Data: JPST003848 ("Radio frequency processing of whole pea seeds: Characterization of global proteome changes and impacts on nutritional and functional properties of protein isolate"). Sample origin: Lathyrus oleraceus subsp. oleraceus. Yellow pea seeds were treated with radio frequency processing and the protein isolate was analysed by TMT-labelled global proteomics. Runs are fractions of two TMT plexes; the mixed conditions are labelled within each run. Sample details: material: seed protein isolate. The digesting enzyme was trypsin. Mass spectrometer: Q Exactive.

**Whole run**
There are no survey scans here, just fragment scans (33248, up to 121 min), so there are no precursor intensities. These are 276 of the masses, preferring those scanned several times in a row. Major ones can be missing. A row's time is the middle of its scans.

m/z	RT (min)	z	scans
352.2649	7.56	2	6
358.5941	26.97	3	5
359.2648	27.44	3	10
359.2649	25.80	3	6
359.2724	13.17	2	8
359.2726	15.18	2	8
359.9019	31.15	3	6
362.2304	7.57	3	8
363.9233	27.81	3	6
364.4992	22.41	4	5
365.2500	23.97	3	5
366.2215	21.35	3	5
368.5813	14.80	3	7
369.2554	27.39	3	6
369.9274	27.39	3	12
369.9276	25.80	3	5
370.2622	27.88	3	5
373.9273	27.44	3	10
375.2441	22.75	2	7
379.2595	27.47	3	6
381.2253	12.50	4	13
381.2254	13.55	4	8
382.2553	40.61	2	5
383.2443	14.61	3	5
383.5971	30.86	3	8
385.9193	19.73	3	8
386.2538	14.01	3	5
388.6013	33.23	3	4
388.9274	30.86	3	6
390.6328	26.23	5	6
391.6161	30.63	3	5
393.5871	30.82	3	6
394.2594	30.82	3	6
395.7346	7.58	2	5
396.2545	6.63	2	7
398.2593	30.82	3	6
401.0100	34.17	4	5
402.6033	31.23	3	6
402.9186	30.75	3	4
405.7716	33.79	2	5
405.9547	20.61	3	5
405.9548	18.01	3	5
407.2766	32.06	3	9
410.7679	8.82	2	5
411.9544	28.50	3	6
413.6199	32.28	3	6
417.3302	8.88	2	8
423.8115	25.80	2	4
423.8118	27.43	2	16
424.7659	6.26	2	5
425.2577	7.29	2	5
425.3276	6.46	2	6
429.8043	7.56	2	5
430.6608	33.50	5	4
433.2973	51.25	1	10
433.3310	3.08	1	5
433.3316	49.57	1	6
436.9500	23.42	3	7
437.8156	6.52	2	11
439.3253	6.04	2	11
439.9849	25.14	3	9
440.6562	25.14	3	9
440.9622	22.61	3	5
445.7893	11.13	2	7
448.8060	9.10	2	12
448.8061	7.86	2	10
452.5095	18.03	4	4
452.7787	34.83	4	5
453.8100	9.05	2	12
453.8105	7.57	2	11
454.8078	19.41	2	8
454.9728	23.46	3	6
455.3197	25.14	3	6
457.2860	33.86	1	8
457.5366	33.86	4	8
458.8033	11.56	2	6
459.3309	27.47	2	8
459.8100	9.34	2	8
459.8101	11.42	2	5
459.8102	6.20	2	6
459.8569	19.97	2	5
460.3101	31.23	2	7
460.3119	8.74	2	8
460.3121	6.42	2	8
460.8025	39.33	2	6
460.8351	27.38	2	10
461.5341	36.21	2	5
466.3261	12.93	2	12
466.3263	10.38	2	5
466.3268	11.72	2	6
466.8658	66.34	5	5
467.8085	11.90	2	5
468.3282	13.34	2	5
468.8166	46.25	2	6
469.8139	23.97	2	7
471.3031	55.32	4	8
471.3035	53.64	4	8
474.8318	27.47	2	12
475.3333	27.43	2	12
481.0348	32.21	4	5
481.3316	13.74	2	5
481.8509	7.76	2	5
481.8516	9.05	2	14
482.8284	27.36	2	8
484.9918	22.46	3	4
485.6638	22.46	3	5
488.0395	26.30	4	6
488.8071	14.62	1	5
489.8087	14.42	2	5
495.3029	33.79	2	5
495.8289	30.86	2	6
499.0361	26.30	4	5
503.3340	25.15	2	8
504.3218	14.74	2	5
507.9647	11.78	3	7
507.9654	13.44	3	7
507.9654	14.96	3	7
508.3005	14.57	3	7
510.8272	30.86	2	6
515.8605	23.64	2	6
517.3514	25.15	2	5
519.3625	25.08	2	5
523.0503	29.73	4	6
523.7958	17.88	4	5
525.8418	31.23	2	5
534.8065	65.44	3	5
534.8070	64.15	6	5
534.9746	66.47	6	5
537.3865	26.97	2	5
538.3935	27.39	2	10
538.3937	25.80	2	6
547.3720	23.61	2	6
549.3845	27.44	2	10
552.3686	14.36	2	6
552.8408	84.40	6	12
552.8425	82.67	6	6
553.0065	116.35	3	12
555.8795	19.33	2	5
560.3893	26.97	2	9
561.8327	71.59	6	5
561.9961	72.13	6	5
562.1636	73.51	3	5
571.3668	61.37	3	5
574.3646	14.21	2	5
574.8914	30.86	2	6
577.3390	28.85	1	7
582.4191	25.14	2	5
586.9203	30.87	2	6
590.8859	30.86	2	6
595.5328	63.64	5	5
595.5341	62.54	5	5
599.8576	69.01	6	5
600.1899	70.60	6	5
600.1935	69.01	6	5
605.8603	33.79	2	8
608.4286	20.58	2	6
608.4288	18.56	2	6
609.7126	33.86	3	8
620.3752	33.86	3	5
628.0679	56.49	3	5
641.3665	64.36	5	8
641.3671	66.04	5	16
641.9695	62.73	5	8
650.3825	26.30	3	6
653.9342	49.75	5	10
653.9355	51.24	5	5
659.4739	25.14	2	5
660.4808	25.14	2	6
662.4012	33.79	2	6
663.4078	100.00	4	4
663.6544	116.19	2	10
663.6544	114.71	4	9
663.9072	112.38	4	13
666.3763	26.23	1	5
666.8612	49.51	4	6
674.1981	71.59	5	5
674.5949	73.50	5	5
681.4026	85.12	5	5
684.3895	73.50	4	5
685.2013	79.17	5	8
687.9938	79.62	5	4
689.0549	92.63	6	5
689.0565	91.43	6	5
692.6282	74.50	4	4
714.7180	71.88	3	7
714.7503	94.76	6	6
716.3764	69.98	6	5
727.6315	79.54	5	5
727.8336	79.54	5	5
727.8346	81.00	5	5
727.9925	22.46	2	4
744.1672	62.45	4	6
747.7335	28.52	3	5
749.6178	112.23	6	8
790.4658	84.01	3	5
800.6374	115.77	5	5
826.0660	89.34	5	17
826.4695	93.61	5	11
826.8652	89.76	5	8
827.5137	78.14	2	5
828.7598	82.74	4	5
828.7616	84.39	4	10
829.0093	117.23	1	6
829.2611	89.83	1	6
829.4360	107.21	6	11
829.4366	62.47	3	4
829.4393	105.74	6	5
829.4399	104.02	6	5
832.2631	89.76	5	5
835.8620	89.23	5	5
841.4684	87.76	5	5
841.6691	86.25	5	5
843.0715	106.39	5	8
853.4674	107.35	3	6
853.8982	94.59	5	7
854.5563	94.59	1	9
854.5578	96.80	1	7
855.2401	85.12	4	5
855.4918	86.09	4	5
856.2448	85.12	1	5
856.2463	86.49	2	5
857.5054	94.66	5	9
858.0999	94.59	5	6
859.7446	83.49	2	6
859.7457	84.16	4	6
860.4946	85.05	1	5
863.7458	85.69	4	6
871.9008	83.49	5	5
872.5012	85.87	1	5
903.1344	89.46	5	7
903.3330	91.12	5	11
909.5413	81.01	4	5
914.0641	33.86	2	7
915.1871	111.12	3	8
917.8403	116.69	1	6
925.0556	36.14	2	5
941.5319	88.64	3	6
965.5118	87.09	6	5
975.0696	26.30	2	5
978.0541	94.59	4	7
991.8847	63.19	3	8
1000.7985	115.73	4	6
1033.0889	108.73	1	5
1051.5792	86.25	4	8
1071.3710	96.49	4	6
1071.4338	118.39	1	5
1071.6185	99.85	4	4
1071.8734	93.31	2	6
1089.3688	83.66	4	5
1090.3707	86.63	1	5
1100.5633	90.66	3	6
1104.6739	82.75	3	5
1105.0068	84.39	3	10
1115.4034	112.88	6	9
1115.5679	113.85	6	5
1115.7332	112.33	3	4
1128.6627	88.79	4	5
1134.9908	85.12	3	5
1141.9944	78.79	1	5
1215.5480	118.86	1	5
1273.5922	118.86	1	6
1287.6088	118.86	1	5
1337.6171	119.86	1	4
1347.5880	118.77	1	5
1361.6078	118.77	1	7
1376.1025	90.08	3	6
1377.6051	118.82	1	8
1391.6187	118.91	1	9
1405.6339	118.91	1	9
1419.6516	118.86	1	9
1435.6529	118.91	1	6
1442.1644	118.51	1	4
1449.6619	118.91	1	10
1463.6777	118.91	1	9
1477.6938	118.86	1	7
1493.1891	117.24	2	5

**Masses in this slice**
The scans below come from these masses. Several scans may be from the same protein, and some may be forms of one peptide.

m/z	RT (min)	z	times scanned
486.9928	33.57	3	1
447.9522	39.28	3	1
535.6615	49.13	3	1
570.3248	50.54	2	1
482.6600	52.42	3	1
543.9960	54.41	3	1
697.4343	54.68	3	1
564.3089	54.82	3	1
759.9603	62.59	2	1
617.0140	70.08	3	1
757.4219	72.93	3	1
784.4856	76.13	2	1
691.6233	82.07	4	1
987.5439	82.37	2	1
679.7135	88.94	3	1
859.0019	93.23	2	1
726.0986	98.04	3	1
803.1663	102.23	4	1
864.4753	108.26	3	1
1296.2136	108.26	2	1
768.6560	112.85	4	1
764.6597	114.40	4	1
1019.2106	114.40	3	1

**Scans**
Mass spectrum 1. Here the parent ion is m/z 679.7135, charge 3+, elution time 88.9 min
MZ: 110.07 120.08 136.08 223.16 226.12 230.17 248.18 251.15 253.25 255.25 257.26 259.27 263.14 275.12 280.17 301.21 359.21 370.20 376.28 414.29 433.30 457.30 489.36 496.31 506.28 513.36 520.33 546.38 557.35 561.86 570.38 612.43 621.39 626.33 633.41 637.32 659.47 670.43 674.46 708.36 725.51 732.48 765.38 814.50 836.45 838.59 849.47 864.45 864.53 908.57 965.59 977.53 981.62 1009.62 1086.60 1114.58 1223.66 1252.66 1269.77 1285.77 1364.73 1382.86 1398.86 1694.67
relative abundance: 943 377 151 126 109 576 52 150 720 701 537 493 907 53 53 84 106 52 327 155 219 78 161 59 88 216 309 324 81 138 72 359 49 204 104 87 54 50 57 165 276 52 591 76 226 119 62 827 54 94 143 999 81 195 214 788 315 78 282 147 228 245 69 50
Likeliest peptide: (tmt)-EFMAGVLHHLPSILPF
Est. probability: 99%
Other possibilities: none close
Protein: GS catalytic domain-containing protein (KIW84_062061, A0A9D4W6A2)
Assigned peaks: 263.14: y2; 359.21: b1; 506.28: b2; 637.32: b3; 708.36: b4; 765.38: b5; 864.45: b6; 977.53: b7; 1114.58: b8; 626.33: b9^2; 1364.73: b10; 836.45: a6; 1086.60: a8; 223.16: int(LH-CO); 251.15: int(LH); 275.12: int(HH); 110.07: imm(H); 120.08: imm(F); 230.17: cleaved tag

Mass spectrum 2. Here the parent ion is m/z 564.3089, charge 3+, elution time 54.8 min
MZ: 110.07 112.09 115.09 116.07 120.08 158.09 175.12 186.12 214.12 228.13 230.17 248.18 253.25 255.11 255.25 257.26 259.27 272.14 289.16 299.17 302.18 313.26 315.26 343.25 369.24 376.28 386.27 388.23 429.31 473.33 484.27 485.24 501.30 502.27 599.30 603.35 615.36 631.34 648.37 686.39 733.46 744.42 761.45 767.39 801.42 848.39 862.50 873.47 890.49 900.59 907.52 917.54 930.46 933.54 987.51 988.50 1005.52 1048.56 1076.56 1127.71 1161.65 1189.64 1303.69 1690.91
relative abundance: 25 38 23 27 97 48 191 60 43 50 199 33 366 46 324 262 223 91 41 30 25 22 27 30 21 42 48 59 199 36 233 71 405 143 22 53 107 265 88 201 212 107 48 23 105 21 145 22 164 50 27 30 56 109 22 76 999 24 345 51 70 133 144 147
Likeliest peptide: (tmt)-RDFLEDALNVNR
Est. probability: 75%
Other possibilities: none close
Assigned peaks: 175.12: y1; 289.16: y2; 388.23: y3; 502.27: y4; 615.36: y5; 686.39: y6; 801.42: y7; 930.46: y8; 386.27: b1; 501.30: b2; 648.37: b3; 761.45: b4; 890.49: b5; 1005.52: b6; 1076.56: b7; 1189.64: b8; 1303.69: b9; 158.09: y1-NH3; 272.14: y2-NH3; 485.24: y4-NH3; 484.27: b2-NH3; 631.34: b3-NH3; 744.42: b4-NH3; 873.47: b5-NH3; 987.51: b6-H2O; 988.50: b6-NH3; 733.46: a4; 862.50: a5; 1048.56: a7; 1161.65: a8; 1690.91: p; 186.12: int(NV-CO); 214.12: int(NV); 228.13: int(LN); 299.17: int(ALN); 112.09: imm(R-NH3); 120.08: imm(F); 230.17: cleaved tag

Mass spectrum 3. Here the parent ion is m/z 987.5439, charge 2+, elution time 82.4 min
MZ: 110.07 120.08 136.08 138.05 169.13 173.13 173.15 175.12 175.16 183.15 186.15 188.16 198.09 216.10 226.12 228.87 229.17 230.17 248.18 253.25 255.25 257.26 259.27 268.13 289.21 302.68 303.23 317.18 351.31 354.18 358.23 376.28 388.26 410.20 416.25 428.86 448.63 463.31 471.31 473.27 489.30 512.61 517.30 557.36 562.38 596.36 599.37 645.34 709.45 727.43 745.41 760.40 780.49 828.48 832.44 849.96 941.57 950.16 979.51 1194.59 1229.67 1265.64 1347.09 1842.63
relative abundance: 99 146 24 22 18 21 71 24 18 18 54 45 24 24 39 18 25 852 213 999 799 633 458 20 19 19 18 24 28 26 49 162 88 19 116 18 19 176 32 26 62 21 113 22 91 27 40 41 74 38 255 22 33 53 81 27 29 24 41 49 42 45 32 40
Likeliest peptide: (tmt)-WTLDSFTNAFVSK(tmt)
Est. probability: 99%
Other possibilities: none close
Protein: GS catalytic domain-containing protein (KIW84_062061, A0A9D4W6A2)
Assigned peaks: 376.28: y1; 463.31: y2; 562.38: y3; 709.45: y4; 780.49: y5; 1229.67: y9; 416.25: b1; 517.30: b2; 745.41: b4; 832.44: b5; 979.51: b6; 1194.59: b8; 1265.64: b9; 388.26: a1; 489.30: a2; 120.08: imm(F); 230.17: cleaved tag

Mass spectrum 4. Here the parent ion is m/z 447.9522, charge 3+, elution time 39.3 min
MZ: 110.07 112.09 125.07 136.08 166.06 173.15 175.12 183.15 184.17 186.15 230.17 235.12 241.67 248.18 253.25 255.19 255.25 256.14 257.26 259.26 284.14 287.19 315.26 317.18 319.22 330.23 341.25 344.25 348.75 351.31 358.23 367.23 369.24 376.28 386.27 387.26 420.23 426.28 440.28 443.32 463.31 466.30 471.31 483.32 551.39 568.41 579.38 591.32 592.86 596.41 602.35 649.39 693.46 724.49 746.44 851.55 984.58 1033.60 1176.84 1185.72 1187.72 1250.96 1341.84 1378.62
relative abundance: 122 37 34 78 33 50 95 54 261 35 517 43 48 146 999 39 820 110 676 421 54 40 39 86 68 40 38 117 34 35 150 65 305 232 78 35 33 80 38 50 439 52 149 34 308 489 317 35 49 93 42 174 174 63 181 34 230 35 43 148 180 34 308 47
Likeliest peptide: (tmt)-RPIPWSK(tmt)
Est. probability: 99%
Other possibilities: none close
Protein: GS catalytic domain-containing protein (KIW84_062061, A0A9D4W6A2)
Assigned peaks: 376.28: y1; 463.31: y2; 649.39: y3; 746.44: y4; 386.27: b1; 483.32: b2; 596.41: b3; 693.46: b4; 440.28: b5^2; 466.30: b2-NH3; 579.38: b3-NH3; 568.41: a3; 1341.84: p; 112.09: imm(R-NH3); 230.17: cleaved tag

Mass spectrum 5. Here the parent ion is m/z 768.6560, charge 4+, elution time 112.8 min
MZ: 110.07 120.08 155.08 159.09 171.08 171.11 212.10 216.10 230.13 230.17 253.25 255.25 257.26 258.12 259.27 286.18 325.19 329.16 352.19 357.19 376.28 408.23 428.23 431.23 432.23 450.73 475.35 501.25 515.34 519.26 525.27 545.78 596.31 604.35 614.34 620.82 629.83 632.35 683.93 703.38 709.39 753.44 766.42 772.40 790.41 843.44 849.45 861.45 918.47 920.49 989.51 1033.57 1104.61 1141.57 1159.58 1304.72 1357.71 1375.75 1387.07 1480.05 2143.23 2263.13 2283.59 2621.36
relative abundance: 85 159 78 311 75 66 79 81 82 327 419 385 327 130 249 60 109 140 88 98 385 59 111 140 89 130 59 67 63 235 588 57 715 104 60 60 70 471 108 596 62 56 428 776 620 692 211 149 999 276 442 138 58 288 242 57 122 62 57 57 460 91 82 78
Likeliest peptide: [+229.1629]-SDSLASAGATSVVAWAVTALAM[+15.9949]GLAC[+45.9877]K[+229.1629]
Est. probability: 90%
Other possibilities: none close
Protein: Uncharacterized protein (KIW84_064889, A0A9D4WDY2)
Assigned peaks: 376.28: y1; 525.27: y2; 596.31: y3; 709.39: y4; 766.42: y5; 432.23: b2; 519.26: b3; 632.35: b4; 703.38: b5; 790.41: b6; 861.45: b7; 918.47: b8; 989.51: b9; 849.45: y6-CH4SO; 920.49: y7-CH4SO; 1033.57: y8-CH4SO; 1104.61: y9-CH4SO; 1304.72: y11-CH4SO; 501.25: b3-H2O; 614.34: b4-H2O; 772.40: b6-H2O; 843.44: b7-H2O; 1159.58: b11-H2O; 1357.71: b13-H2O; 604.35: a4; 171.11: int(VA); 216.10: int(SAG); 230.13: int(AW-CO); 258.12: int(AW); 286.18: int(SVV); 329.16: int(AWA); 357.19: int(VAW); 428.23: int(VAWA); 159.09: imm(W); 230.17: cleaved tag

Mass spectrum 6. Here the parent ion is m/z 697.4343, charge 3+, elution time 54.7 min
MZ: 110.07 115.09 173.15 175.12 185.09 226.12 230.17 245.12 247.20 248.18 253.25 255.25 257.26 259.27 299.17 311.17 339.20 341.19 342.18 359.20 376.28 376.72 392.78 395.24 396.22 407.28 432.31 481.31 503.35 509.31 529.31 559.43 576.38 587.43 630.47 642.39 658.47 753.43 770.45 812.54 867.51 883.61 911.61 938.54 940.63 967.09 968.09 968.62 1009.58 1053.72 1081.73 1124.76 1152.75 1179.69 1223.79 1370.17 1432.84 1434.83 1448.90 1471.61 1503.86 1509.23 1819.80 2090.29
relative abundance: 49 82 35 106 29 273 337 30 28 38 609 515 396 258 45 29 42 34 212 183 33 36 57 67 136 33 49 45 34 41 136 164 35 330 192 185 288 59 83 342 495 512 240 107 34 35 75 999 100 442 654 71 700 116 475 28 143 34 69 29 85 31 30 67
Likeliest peptide: (tmt)-K(tmt)APGVGLAAPQIGIPSR
Est. probability: 99%
Other possibilities: none close
Protein: Peptide deformylase (KIW84_077053, A0A9D4VZQ5)
Assigned peaks: 175.12: y1; 359.20: y3; 529.31: y5; 642.39: y6; 770.45: y7; 867.51: y8; 938.54: y9; 1009.58: y10; 1179.69: y12; 1432.84: y15; 1503.86: y16; 587.43: b1; 658.47: b2; 812.54: b4; 911.61: b5; 968.62: b6; 1152.75: b8; 1223.79: b9; 1448.90: b11; 245.12: y2-NH3; 341.19: y3-H2O; 342.18: y3-NH3; 753.43: y7-NH3; 376.72: y7-H2O^2; 559.43: a1; 630.47: a2; 883.61: a5; 940.63: a6; 1124.76: a8; 2090.29: p; 185.09: int(PS); 226.12: int(PQ); 299.17: int(QIG); 311.17: int(PGVG); 339.20: int(PQI); 396.22: int(PQIG); 509.31: int(PQIGI); 230.17: cleaved tag

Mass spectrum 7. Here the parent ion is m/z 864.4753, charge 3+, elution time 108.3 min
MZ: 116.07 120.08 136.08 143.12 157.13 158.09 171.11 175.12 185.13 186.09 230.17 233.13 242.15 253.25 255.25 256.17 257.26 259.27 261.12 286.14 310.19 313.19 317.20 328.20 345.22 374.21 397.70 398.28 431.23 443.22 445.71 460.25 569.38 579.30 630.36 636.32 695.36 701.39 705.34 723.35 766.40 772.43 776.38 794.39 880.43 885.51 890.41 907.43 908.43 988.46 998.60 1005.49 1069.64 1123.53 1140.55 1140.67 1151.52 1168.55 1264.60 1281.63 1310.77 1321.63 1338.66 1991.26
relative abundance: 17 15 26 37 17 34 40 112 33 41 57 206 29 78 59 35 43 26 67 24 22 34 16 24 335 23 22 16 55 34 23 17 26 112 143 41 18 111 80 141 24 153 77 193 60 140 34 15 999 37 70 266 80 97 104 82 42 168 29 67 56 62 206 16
Likeliest peptide: (tmt)-SFDGSANPYLGLAAILAAGIDGLR
Est. probability: 99%
Other possibilities: none close
Protein: GS catalytic domain-containing protein (KIW84_062061, A0A9D4W6A2)
Assigned peaks: 175.12: y1; 345.22: y3; 460.25: y4; 630.36: y6; 701.39: y7; 772.43: y8; 885.51: y9; 998.60: y10; 1069.64: y11; 1140.67: y12; 1310.77: y14; 317.20: b1; 579.30: b3; 636.32: b4; 723.35: b5; 794.39: b6; 908.43: b7; 1005.49: b8; 1168.55: b9; 1281.63: b10; 1338.66: b11; 158.09: y1-NH3; 328.20: y3-NH3; 443.22: y4-NH3; 705.34: b5-H2O; 776.38: b6-H2O; 890.41: b7-H2O; 988.46: b8-NH3; 1151.52: b9-NH3; 1264.60: b10-NH3; 1321.63: b11-NH3; 695.36: a5; 766.40: a6; 880.43: a7; 1140.55: a9; 143.12: int(LG-CO); 157.13: int(LA-CO); 171.11: int(LG); 185.13: int(LA); 186.09: int(AN); 233.13: int(PY-CO); 242.15: int(GLA); 256.17: int(LAA); 261.12: int(PY); 286.14: int(GID); 313.19: int(GLAA); 374.21: int(PYL); 431.23: int(PYLG); 120.08: imm(F); 136.08: imm(Y); 230.17: cleaved tag

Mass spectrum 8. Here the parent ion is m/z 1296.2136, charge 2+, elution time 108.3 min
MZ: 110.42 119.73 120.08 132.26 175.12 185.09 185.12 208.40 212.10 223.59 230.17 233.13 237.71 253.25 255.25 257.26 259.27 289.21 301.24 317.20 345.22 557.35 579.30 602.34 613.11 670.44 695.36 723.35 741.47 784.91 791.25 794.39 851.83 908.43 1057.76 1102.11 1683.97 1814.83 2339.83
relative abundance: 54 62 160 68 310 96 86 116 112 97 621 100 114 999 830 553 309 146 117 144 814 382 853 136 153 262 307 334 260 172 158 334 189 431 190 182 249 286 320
The same neutral mass as scan 7, in a different charge state and at about the same time. Shared peaks include scan 7's b1, b3, b5, b6, b7, y1 and y3.
Likeliest peptide: (tmt)-SFDGSANPYLGLAAILAAGIDGLR
Est. probability: 90%
Other possibilities: none close
Protein: GS catalytic domain-containing protein (KIW84_062061, A0A9D4W6A2)
Assigned peaks: 175.12: y1; 345.22: y3; 1683.97: y17; 317.20: b1; 579.30: b3; 723.35: b5; 794.39: b6; 908.43: b7; 289.21: a1; 695.36: a5; 120.08: imm(F); 230.17: cleaved tag

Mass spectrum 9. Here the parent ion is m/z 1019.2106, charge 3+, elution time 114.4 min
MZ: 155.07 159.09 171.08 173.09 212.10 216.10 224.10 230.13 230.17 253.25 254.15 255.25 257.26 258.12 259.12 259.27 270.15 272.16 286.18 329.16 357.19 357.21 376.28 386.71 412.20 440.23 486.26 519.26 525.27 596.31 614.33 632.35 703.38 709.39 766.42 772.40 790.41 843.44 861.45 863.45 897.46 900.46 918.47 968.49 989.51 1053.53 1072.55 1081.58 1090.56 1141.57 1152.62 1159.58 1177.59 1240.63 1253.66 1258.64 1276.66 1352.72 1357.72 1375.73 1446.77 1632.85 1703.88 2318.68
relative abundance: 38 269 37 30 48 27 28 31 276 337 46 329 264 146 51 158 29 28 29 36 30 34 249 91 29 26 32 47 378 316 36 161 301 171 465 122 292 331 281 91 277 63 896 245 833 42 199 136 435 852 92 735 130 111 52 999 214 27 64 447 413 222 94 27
Relative to scan 5, the neutral mass is about 15.98 Da lighter. Recurring here: scan 5's b7, b8, b9, y1, y2, y3, y4 and y5.
Likeliest peptide: [+229.1629]-SDSLASAGATSVVAWAVTALAMGLAC[+45.9877]K[+229.1629]
Est. probability: 90%
Other possibilities: none close
Protein: Uncharacterized protein (KIW84_064889, A0A9D4WDY2)
Assigned peaks: 376.28: y1; 525.27: y2; 596.31: y3; 709.39: y4; 766.42: y5; 897.46: y6; 968.49: y7; 1081.58: y8; 1152.62: y9; 1253.66: y10; 1352.72: y11; 519.26: b3; 632.35: b4; 703.38: b5; 790.41: b6; 861.45: b7; 918.47: b8; 989.51: b9; 1090.56: b10; 1177.59: b11; 1276.66: b12; 1375.73: b13; 1446.77: b14; 1632.85: b15; 1703.88: b16; 614.33: b4-H2O; 772.40: b6-H2O; 843.44: b7-H2O; 900.46: b8-H2O; 1072.55: b10-H2O; 1159.58: b11-H2O; 1258.64: b12-H2O; 1357.72: b13-H2O; 173.09: int(AT); 216.10: int(SAG); 230.13: int(AW-CO); 254.15: int(SLA-H2O); 258.12: int(AW); 272.16: int(SLA); 286.18: int(SVV); 329.16: int(AWA); 357.19: int(VAW); 357.21: int(SVVA); 159.09: imm(W); 230.17: cleaved tag

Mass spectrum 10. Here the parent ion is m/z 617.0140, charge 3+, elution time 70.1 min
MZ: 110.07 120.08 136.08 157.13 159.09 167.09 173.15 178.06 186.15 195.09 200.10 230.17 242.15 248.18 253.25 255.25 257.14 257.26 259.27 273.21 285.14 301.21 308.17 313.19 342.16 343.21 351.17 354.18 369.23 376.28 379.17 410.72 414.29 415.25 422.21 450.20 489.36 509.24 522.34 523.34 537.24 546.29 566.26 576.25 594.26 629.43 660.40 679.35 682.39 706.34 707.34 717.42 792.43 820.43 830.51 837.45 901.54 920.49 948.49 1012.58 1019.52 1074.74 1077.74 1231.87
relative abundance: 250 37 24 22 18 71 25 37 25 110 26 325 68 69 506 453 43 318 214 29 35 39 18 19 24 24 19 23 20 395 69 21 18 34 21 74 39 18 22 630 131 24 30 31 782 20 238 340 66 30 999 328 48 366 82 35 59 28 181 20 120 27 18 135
Likeliest peptide: [+229.1629]-C[+45.9877]ASGIIQAIGHFK[+229.1629]
Est. probability: 90%
Other possibilities: none close
Protein: Sucrose-phosphatase (KIW84_062492, A0A9D4W606)
Assigned peaks: 376.28: y1; 523.34: y2; 660.40: y3; 717.42: y4; 830.51: y5; 901.54: y6; 379.17: b1; 450.20: b2; 537.24: b3; 594.26: b4; 707.34: b5; 820.43: b6; 948.49: b7; 1019.52: b8; 1012.58: y7-NH3; 576.25: b4-H2O; 351.17: a1; 422.21: a2; 509.24: a3; 566.26: a4; 679.35: a5; 792.43: a6; 920.49: a7; 167.09: int(GH-CO); 195.09: int(GH); 200.10: int(QA); 242.15: int(IQ); 257.14: int(HF-CO); 285.14: int(HF); 308.17: int(IGH); 313.19: int(IQA); 342.16: int(GHF); 110.07: imm(H); 120.08: imm(F); 230.17: cleaved tag

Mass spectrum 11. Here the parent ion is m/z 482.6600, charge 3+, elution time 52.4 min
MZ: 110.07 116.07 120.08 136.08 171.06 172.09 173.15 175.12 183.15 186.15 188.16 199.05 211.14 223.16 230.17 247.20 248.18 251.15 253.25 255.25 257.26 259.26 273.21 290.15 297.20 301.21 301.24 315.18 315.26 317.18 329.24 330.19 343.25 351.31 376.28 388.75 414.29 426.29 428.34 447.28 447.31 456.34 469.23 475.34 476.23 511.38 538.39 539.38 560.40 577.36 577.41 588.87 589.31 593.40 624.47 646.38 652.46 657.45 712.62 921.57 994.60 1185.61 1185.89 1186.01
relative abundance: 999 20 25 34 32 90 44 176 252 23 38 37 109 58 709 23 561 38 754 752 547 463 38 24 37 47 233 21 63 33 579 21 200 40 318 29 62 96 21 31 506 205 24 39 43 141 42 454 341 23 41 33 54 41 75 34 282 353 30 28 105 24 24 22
Likeliest peptide: (tmt)-VPILHPLAK(tmt)
Est. probability: 99%
Other possibilities: none close
Protein: Protein transport protein SEC23 (KIW84_030808, A0A9D4XQC0)
Assigned peaks: 376.28: y1; 447.31: y2; 560.40: y3; 657.45: y4; 329.24: b1; 426.29: b2; 539.38: b3; 652.46: b4; 301.24: a1; 511.38: a3; 624.47: a4; 183.15: int(PI-CO); 211.14: int(PI); 223.16: int(LH-CO); 251.15: int(LH); 110.07: imm(H); 230.17: cleaved tag

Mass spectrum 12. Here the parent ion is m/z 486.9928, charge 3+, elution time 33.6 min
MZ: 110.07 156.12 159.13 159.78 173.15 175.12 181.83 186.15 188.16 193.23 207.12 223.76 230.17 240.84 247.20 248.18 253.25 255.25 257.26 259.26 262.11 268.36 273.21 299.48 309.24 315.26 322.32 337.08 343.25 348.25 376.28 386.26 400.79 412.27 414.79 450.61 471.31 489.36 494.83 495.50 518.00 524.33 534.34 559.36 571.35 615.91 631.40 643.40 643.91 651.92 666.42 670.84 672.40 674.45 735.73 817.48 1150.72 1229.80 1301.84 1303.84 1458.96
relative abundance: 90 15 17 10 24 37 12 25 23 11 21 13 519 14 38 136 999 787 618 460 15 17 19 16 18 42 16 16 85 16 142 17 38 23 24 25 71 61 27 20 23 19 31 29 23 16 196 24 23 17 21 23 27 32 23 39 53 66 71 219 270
Likeliest peptide: (tmt)-LQK(tmt)PGTK(tmt)
Est. probability: 80%
Other possibilities: none close
Protein: NERD domain-containing protein (KIW84_025531, A0A9D4YIM5), if the peptide is right
Assigned peaks: 376.28: y1; 534.34: y3; 631.40: y4; 494.83: y5^2; 343.25: b1; 471.31: b2; 414.79: b3^2; 315.26: a1; 1458.96: p; 230.17: cleaved tag

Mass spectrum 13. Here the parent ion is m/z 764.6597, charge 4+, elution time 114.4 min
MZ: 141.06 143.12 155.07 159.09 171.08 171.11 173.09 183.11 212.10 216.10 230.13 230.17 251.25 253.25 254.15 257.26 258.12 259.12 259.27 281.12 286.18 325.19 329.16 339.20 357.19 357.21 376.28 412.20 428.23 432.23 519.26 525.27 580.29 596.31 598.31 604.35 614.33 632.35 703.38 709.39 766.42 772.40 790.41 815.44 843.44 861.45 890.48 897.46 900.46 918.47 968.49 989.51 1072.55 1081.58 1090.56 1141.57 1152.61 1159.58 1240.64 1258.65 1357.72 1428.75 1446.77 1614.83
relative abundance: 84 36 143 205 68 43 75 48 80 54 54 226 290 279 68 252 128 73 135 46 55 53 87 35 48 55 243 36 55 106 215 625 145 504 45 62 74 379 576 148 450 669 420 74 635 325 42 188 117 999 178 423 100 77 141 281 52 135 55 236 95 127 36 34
The same neutral mass as scan 9, in a different charge state and at about the same time. Shared peaks include scan 9's y2, y3, y4, y5, y6, y7, y8 and y9.
Likeliest peptide: [+229.1629]-SDSLASAGATSVVAWAVTALAMGLAC[+45.9877]K[+229.1629]
Est. probability: 90%
Other possibilities: none close
Protein: Uncharacterized protein (KIW84_064889, A0A9D4WDY2)
Assigned peaks: 376.28: y1; 525.27: y2; 596.31: y3; 709.39: y4; 766.42: y5; 897.46: y6; 968.49: y7; 1081.58: y8; 1152.61: y9; 890.48: y15^2; 432.23: b2; 519.26: b3; 632.35: b4; 703.38: b5; 790.41: b6; 861.45: b7; 918.47: b8; 989.51: b9; 1090.56: b10; 1446.77: b14; 614.33: b4-H2O; 772.40: b6-H2O; 843.44: b7-H2O; 900.46: b8-H2O; 1072.55: b10-H2O; 1159.58: b11-H2O; 1258.65: b12-H2O; 1357.72: b13-H2O; 1428.75: b14-H2O; 1614.83: b15-H2O; 604.35: a4; 143.12: int(VA-CO); 171.11: int(VA); 173.09: int(AT); 216.10: int(SAG); 230.13: int(AW-CO); 258.12: int(AW); 286.18: int(SVV); 329.16: int(AWA); 357.19: int(VAW); 357.21: int(SVVA); 428.23: int(VAWA); 159.09: imm(W); 230.17: cleaved tag

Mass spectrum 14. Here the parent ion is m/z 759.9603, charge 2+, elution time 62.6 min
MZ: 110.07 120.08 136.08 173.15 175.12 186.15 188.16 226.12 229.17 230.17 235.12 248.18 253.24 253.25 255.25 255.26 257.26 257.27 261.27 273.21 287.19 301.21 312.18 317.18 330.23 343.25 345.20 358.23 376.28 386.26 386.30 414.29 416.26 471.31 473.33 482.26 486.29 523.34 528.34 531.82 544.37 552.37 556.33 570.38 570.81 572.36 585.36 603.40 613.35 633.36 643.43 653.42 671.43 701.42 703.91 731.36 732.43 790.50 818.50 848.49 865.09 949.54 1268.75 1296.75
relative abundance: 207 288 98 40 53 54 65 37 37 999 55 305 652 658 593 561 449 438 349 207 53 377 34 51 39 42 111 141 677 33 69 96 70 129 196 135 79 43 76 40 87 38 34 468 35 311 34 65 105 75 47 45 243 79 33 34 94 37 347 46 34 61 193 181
Likeliest peptide: (tmt)-AIGTVFMPPK(tmt)
Est. probability: 99%
Other possibilities: none close
Protein: Alpha-glucosidase (KIW84_024144, A0A9D4YGY1)
Assigned peaks: 376.28: y1; 473.33: y2; 570.38: y3; 701.42: y4; 848.49: y5; 301.21: b1; 414.29: b2; 471.31: b3; 572.36: b4; 671.43: b5; 818.50: b6; 949.54: b7; 552.37: y3-H2O; 653.42: b5-H2O; 273.21: a1; 386.30: a2; 544.37: a4; 643.43: a5; 790.50: a6; 120.08: imm(F); 230.17: cleaved tag

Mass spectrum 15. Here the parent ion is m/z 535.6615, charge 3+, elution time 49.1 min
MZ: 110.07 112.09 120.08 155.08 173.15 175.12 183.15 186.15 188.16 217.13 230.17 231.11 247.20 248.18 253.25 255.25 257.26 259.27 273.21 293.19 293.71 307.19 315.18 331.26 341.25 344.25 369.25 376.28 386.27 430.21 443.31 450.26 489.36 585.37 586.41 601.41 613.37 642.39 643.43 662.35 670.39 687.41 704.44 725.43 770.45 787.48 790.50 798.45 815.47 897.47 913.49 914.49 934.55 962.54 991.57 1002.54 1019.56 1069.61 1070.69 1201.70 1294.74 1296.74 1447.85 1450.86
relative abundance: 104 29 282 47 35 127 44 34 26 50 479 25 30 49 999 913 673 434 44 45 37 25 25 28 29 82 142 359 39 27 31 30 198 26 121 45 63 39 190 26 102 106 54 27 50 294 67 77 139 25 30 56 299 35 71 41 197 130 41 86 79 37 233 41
Likeliest peptide: (tmt)-RPFGQFGPLK(tmt)
Est. probability: 99%
Other possibilities: none close
Protein: Serine/arginine-rich SC35-like splicing factor scl30a (KIW84_053017, A0A9D4WRN2)
Assigned peaks: 376.28: y1; 489.36: y2; 586.41: y3; 293.71: y3^2; 643.43: y4; 790.50: y5; 386.27: b1; 687.41: b4; 815.47: b5; 962.54: b6; 1019.56: b7; 613.37: b3-NH3; 307.19: b3-NH3^2; 670.39: b4-NH3; 798.45: b5-NH3; 1002.54: b7-NH3; 787.48: a5; 934.55: a6; 991.57: a7; 430.21: int(PFGQ); 112.09: imm(R-NH3); 120.08: imm(F); 230.17: cleaved tag

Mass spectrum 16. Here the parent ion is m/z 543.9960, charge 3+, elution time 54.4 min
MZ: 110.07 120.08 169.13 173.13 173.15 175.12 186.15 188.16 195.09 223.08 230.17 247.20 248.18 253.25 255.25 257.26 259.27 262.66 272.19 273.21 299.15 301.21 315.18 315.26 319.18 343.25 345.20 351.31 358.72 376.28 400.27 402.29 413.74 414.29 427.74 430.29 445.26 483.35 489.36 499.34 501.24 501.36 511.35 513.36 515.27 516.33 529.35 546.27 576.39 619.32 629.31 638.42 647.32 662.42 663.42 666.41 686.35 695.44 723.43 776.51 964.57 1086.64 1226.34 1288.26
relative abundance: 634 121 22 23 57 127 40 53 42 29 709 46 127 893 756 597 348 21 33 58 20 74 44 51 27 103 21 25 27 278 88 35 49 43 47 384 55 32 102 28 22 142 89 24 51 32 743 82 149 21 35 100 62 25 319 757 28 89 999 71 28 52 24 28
Likeliest peptide: (tmt)-LSVHGMISSLK(tmt)
Est. probability: 99%
Other possibilities: none close
Protein: GS catalytic domain-containing protein (KIW84_062061, A0A9D4W6A2)
Assigned peaks: 376.28: y1; 489.36: y2; 576.39: y3; 663.42: y4; 776.51: y5; 964.57: y7; 343.25: b1; 430.29: b2; 529.35: b3; 666.41: b4; 723.43: b5; 427.74: b6^2; 511.35: b3-H2O; 315.26: a1; 402.29: a2; 501.36: a3; 638.42: a4; 695.44: a5; 195.09: int(HG); 110.07: imm(H); 230.17: cleaved tag

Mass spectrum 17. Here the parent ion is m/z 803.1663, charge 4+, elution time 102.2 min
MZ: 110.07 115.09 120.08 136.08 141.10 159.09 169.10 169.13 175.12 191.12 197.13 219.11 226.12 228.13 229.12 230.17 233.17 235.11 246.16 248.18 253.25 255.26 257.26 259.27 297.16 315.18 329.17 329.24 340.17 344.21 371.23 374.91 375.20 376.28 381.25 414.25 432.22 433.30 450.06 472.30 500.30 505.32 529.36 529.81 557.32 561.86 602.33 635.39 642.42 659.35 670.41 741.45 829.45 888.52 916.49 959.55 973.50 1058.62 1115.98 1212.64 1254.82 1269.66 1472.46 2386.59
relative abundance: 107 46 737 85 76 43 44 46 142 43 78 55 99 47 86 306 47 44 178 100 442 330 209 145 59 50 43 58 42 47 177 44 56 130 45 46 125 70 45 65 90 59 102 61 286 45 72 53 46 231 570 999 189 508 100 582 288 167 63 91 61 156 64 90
Likeliest peptide: (tmt)-NGVGLAFAVMGMTSFLDGPAAGSGLGAVGEAR
Est. probability: 99%
Other possibilities: none close
Protein: GS catalytic domain-containing protein (KIW84_062061, A0A9D4W6A2)
Assigned peaks: 175.12: y1; 246.16: y2; 375.20: y3; 432.22: y4; 602.33: y6; 659.35: y7; 829.45: y9; 916.49: y10; 973.50: y11; 1212.64: y14; 1269.66: y15; 344.21: b1; 500.30: b3; 557.32: b4; 670.41: b5; 741.45: b6; 888.52: b7; 959.55: b8; 1058.62: b9; 472.30: a3; 141.10: int(PA-CO); 169.10: int(PA); 191.12: int(AF-CO); 219.11: int(AF); 226.12: int(GPA); 228.13: int(GLG); 235.11: int(SF); 297.16: int(GPAA); 120.08: imm(F); 230.17: cleaved tag

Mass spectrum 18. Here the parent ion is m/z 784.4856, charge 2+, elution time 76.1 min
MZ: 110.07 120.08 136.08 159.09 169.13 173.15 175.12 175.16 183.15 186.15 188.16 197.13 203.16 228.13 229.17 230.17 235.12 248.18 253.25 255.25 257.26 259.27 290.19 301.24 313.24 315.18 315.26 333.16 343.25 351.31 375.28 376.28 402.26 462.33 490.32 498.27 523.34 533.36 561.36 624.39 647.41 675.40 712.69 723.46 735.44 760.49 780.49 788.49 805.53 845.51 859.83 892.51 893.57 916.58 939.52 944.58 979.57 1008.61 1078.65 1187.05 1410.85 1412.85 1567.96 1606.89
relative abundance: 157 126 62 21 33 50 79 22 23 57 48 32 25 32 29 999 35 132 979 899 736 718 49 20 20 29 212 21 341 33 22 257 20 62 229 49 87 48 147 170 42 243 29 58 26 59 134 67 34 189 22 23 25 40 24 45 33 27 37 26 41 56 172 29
Likeliest peptide: (tmt)-LFANLGVTFK(tmt)
Est. probability: 99%
Other possibilities: none close
Protein: Glutaredoxin (KIW84_035075, A0A9D4Y0H7)
Assigned peaks: 376.28: y1; 523.34: y2; 624.39: y3; 723.46: y4; 780.49: y5; 893.57: y6; 1078.65: y8; 343.25: b1; 490.32: b2; 561.36: b3; 675.40: b4; 788.49: b5; 845.51: b6; 944.58: b7; 315.26: a1; 462.33: a2; 533.36: a3; 647.41: a4; 760.49: a5; 916.58: a7; 1567.96: p; 333.16: int(FAN); 120.08: imm(F); 230.17: cleaved tag

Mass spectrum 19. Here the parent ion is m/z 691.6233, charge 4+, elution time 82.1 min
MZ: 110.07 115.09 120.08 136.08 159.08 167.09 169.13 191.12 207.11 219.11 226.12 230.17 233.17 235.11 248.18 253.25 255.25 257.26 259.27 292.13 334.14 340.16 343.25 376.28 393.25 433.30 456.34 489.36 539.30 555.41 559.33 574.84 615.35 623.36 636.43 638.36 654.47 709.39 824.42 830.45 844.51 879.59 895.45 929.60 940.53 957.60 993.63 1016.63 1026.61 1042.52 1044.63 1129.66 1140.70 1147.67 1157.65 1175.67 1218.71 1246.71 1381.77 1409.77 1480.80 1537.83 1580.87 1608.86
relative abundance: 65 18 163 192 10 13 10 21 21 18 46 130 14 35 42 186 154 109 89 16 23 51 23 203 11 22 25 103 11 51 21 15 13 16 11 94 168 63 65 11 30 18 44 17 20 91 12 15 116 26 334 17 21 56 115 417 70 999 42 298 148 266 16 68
Likeliest peptide: unassigned

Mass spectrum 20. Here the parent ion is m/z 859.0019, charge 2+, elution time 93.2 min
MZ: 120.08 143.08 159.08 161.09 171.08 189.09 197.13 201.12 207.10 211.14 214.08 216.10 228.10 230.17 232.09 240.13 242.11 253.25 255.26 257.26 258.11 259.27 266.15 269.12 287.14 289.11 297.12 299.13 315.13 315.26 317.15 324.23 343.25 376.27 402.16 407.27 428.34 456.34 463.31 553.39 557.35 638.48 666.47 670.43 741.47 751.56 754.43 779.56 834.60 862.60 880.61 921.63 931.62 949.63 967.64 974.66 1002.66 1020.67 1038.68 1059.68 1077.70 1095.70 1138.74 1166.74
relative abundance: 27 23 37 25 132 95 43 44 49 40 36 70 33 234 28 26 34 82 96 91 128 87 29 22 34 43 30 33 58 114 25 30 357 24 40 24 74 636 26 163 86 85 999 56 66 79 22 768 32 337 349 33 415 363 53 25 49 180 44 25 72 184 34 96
Likeliest peptide: (tmt)-LLPLLTSAGALSGSTS
Est. probability: 99%
Other possibilities: none close
Protein: Glutaredoxin (KIW84_035075, A0A9D4Y0H7)
Assigned peaks: 207.10: y2; 343.25: b1; 456.34: b2; 553.39: b3; 666.47: b4; 779.56: b5; 880.61: b6; 967.64: b7; 1038.68: b8; 1095.70: b9; 1166.74: b10; 189.09: y2-H2O; 862.60: b6-H2O; 949.63: b7-H2O; 1020.67: b8-H2O; 1077.70: b9-H2O; 315.26: a1; 428.34: a2; 638.48: a4; 751.56: a5; 1138.74: a10; 159.08: int(SA); 201.12: int(LS); 211.14: int(LP); 214.08: int(SGS-H2O); 216.10: int(SAG); 232.09: int(SGS); 287.14: int(SAGA); 317.15: int(TSAG); 324.23: int(LPL); 230.17: cleaved tag
Likely also present: (tmt)-VLDLAIPVNK(tmt)PGQLQSFLLSGTQNQPSLLSGFSK(tmt)/5 at m/z 857.70, with 376.27: y1; 463.31: y2; 557.35: b3; 670.43: b4; 741.47: b5; 754.43: y5

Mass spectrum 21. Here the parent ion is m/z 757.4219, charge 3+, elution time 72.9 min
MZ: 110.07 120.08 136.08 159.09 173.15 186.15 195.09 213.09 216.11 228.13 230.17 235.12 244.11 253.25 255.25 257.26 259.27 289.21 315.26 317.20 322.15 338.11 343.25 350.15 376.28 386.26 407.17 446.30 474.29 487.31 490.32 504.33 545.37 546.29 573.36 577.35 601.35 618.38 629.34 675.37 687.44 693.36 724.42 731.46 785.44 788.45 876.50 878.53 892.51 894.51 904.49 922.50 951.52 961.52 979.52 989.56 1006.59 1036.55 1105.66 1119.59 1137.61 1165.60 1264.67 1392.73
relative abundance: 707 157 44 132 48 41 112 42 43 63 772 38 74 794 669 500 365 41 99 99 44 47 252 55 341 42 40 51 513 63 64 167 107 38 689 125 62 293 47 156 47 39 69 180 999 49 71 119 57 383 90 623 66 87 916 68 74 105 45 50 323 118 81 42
Likeliest peptide: (tmt)-LMVPDHGWVQFLNQK(tmt)
Est. probability: 99%
Other possibilities: none close
Protein: Sucrose-phosphatase (KIW84_062492, A0A9D4W606)
Assigned peaks: 376.28: y1; 504.33: y2; 618.38: y3; 731.46: y4; 878.53: y5; 1006.59: y6; 1105.66: y7; 343.25: b1; 474.29: b2; 573.36: b3; 785.44: b5; 922.50: b6; 979.52: b7; 1165.60: b8; 1264.67: b9; 1392.73: b10; 487.31: y2-NH3; 601.35: y3-NH3; 989.56: y6-NH3; 904.49: b6-H2O; 961.52: b7-H2O; 315.26: a1; 446.30: a2; 545.37: a3; 894.51: a6; 1137.61: a8; 195.09: int(HG); 213.09: int(PD); 216.11: int(GW-CO); 228.13: int(VQ); 244.11: int(GW); 350.15: int(PDH); 407.17: int(PDHG); 110.07: imm(H); 120.08: imm(F); 159.09: imm(W); 230.17: cleaved tag

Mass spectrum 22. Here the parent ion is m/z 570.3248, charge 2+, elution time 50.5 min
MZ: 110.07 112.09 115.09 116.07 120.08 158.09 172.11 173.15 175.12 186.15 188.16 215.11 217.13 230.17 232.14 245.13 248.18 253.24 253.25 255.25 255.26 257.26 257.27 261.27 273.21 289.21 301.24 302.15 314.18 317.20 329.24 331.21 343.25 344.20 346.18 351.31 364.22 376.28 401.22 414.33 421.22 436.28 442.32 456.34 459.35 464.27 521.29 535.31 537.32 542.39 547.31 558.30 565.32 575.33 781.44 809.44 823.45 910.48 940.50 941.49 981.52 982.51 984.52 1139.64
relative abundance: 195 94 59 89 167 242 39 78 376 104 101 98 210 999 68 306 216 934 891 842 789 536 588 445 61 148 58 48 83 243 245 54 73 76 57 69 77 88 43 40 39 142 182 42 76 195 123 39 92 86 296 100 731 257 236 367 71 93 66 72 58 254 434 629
Likeliest peptide: (tmt)-SFTPFVGR
Est. probability: 99%
Other possibilities: none close
Protein: GS catalytic domain-containing protein (KIW84_062061, A0A9D4W6A2)
Assigned peaks: 175.12: y1; 232.14: y2; 331.21: y3; 575.33: y5; 823.45: y7; 317.20: b1; 464.27: b2; 565.32: b3; 809.44: b5; 158.09: y1-NH3; 215.11: y2-NH3; 314.18: y3-NH3; 558.30: y5-NH3; 547.31: b3-H2O; 289.21: a1; 436.28: a2; 537.32: a3; 781.44: a5; 1139.64: p; 344.20: int(PFV); 346.18: int(FTP); 401.22: int(PFVG); 112.09: imm(R-NH3); 120.08: imm(F); 230.17: cleaved tag

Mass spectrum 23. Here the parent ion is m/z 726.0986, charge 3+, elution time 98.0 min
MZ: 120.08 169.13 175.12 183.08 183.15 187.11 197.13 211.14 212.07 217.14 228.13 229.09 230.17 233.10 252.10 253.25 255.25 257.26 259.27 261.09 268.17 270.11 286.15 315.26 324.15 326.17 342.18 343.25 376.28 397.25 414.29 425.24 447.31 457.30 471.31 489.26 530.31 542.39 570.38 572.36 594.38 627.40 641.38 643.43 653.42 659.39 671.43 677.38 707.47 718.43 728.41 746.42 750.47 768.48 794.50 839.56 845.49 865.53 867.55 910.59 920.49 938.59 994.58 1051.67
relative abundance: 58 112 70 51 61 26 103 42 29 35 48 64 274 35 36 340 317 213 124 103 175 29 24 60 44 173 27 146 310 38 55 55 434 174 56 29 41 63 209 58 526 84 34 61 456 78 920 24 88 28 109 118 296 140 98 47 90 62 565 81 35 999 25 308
Likeliest peptide: (tmt)-LNLTPVALMEASLFAK(tmt)
Est. probability: 99%
Other possibilities: none close
Protein: Glutathione reductase, cytosolic (Q43621)
Assigned peaks: 376.28: y1; 447.31: y2; 594.38: y3; 707.47: y4; 794.50: y5; 865.53: y6; 994.58: y7; 343.25: b1; 457.30: b2; 570.38: b3; 671.43: b4; 768.48: b5; 867.55: b6; 938.59: b7; 1051.67: b8; 653.42: b4-H2O; 750.47: b5-H2O; 315.26: a1; 542.39: a3; 643.43: a4; 839.56: a6; 910.59: a7; 169.13: int(PV-CO); 197.13: int(PV); 228.13: int(NL); 233.10: int(ME-CO); 261.09: int(ME); 268.17: int(PVA); 120.08: imm(F); 230.17: cleaved tag

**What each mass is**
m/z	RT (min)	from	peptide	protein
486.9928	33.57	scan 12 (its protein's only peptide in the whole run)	(tmt)-LQK(tmt)PGTK(tmt) (uncertain)	NERD domain-containing protein (A0A9D4YIM5), if the peptide is right (rests on one peptide)
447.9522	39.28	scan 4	(tmt)-RPIPWSK(tmt)	GS catalytic domain-containing protein (A0A9D4W6A2)
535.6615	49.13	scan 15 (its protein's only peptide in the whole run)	(tmt)-RPFGQFGPLK(tmt)	Serine/arginine-rich SC35-like splicing factor scl30a (A0A9D4WRN2) (rests on one peptide)
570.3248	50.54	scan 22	(tmt)-SFTPFVGR	GS catalytic domain-containing protein (A0A9D4W6A2)
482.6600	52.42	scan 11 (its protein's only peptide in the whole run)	(tmt)-VPILHPLAK(tmt)	Protein transport protein SEC23 (A0A9D4XQC0) (rests on one peptide)
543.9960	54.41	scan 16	(tmt)-LSVHGMISSLK(tmt)	GS catalytic domain-containing protein (A0A9D4W6A2)
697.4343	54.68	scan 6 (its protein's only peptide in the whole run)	(tmt)-K(tmt)APGVGLAAPQIGIPSR	Peptide deformylase (A0A9D4VZQ5) (rests on one peptide)
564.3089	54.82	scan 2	(tmt)-RDFLEDALNVNR (uncertain)	-
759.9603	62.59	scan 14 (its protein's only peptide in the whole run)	(tmt)-AIGTVFMPPK(tmt)	Alpha-glucosidase (A0A9D4YGY1) (rests on one peptide)
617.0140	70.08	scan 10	[+229.1629]-C[+45.9877]ASGIIQAIGHFK[+229.1629]	Sucrose-phosphatase (A0A9D4W606)
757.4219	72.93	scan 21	(tmt)-LMVPDHGWVQFLNQK(tmt)	Sucrose-phosphatase (A0A9D4W606)
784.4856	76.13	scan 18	(tmt)-LFANLGVTFK(tmt)	Glutaredoxin (A0A9D4Y0H7)
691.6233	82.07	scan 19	unknown	-
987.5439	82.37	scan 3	(tmt)-WTLDSFTNAFVSK(tmt)	GS catalytic domain-containing protein (A0A9D4W6A2)
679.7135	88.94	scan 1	(tmt)-EFMAGVLHHLPSILPF	GS catalytic domain-containing protein (A0A9D4W6A2)
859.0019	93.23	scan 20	(tmt)-LLPLLTSAGALSGSTS	Glutaredoxin (A0A9D4Y0H7)
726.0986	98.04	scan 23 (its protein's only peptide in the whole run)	(tmt)-LNLTPVALMEASLFAK(tmt)	Glutathione reductase, cytosolic (Q43621) (rests on one peptide)
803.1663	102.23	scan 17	(tmt)-NGVGLAFAVMGMTSFLDGPAAGSGLGAVGEAR	GS catalytic domain-containing protein (A0A9D4W6A2)
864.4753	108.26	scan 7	(tmt)-SFDGSANPYLGLAAILAAGIDGLR	GS catalytic domain-containing protein (A0A9D4W6A2)
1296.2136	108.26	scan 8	(tmt)-SFDGSANPYLGLAAILAAGIDGLR	GS catalytic domain-containing protein (A0A9D4W6A2)
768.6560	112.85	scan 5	[+229.1629]-SDSLASAGATSVVAWAVTALAM[+15.9949]GLAC[+45.9877]K[+229.1629]	Uncharacterized protein (A0A9D4WDY2)
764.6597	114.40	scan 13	[+229.1629]-SDSLASAGATSVVAWAVTALAMGLAC[+45.9877]K[+229.1629]	Uncharacterized protein (A0A9D4WDY2)
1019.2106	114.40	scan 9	[+229.1629]-SDSLASAGATSVVAWAVTALAMGLAC[+45.9877]K[+229.1629]	Uncharacterized protein (A0A9D4WDY2)

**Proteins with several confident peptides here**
- Scans 1, 3, 4, 7, 8, 16, 17 and 22: 7 peptides of GS catalytic domain-containing protein (KIW84_062061, A0A9D4W6A2). These scans cover residues 117-124, 146-158, 299-309, 436-467, 476-482, 671-686 and 738-761 of its 836 residues.
- Scans 10 and 21: 2 peptides of Sucrose-phosphatase (KIW84_062492, A0A9D4W606). These scans cover residues 87-101 and 248-260 of its 419 residues.
- Scans 18 and 20: 2 peptides of Glutaredoxin (KIW84_035075, A0A9D4Y0H7). These scans cover residues 57-66 and 117-132 of its 132 residues.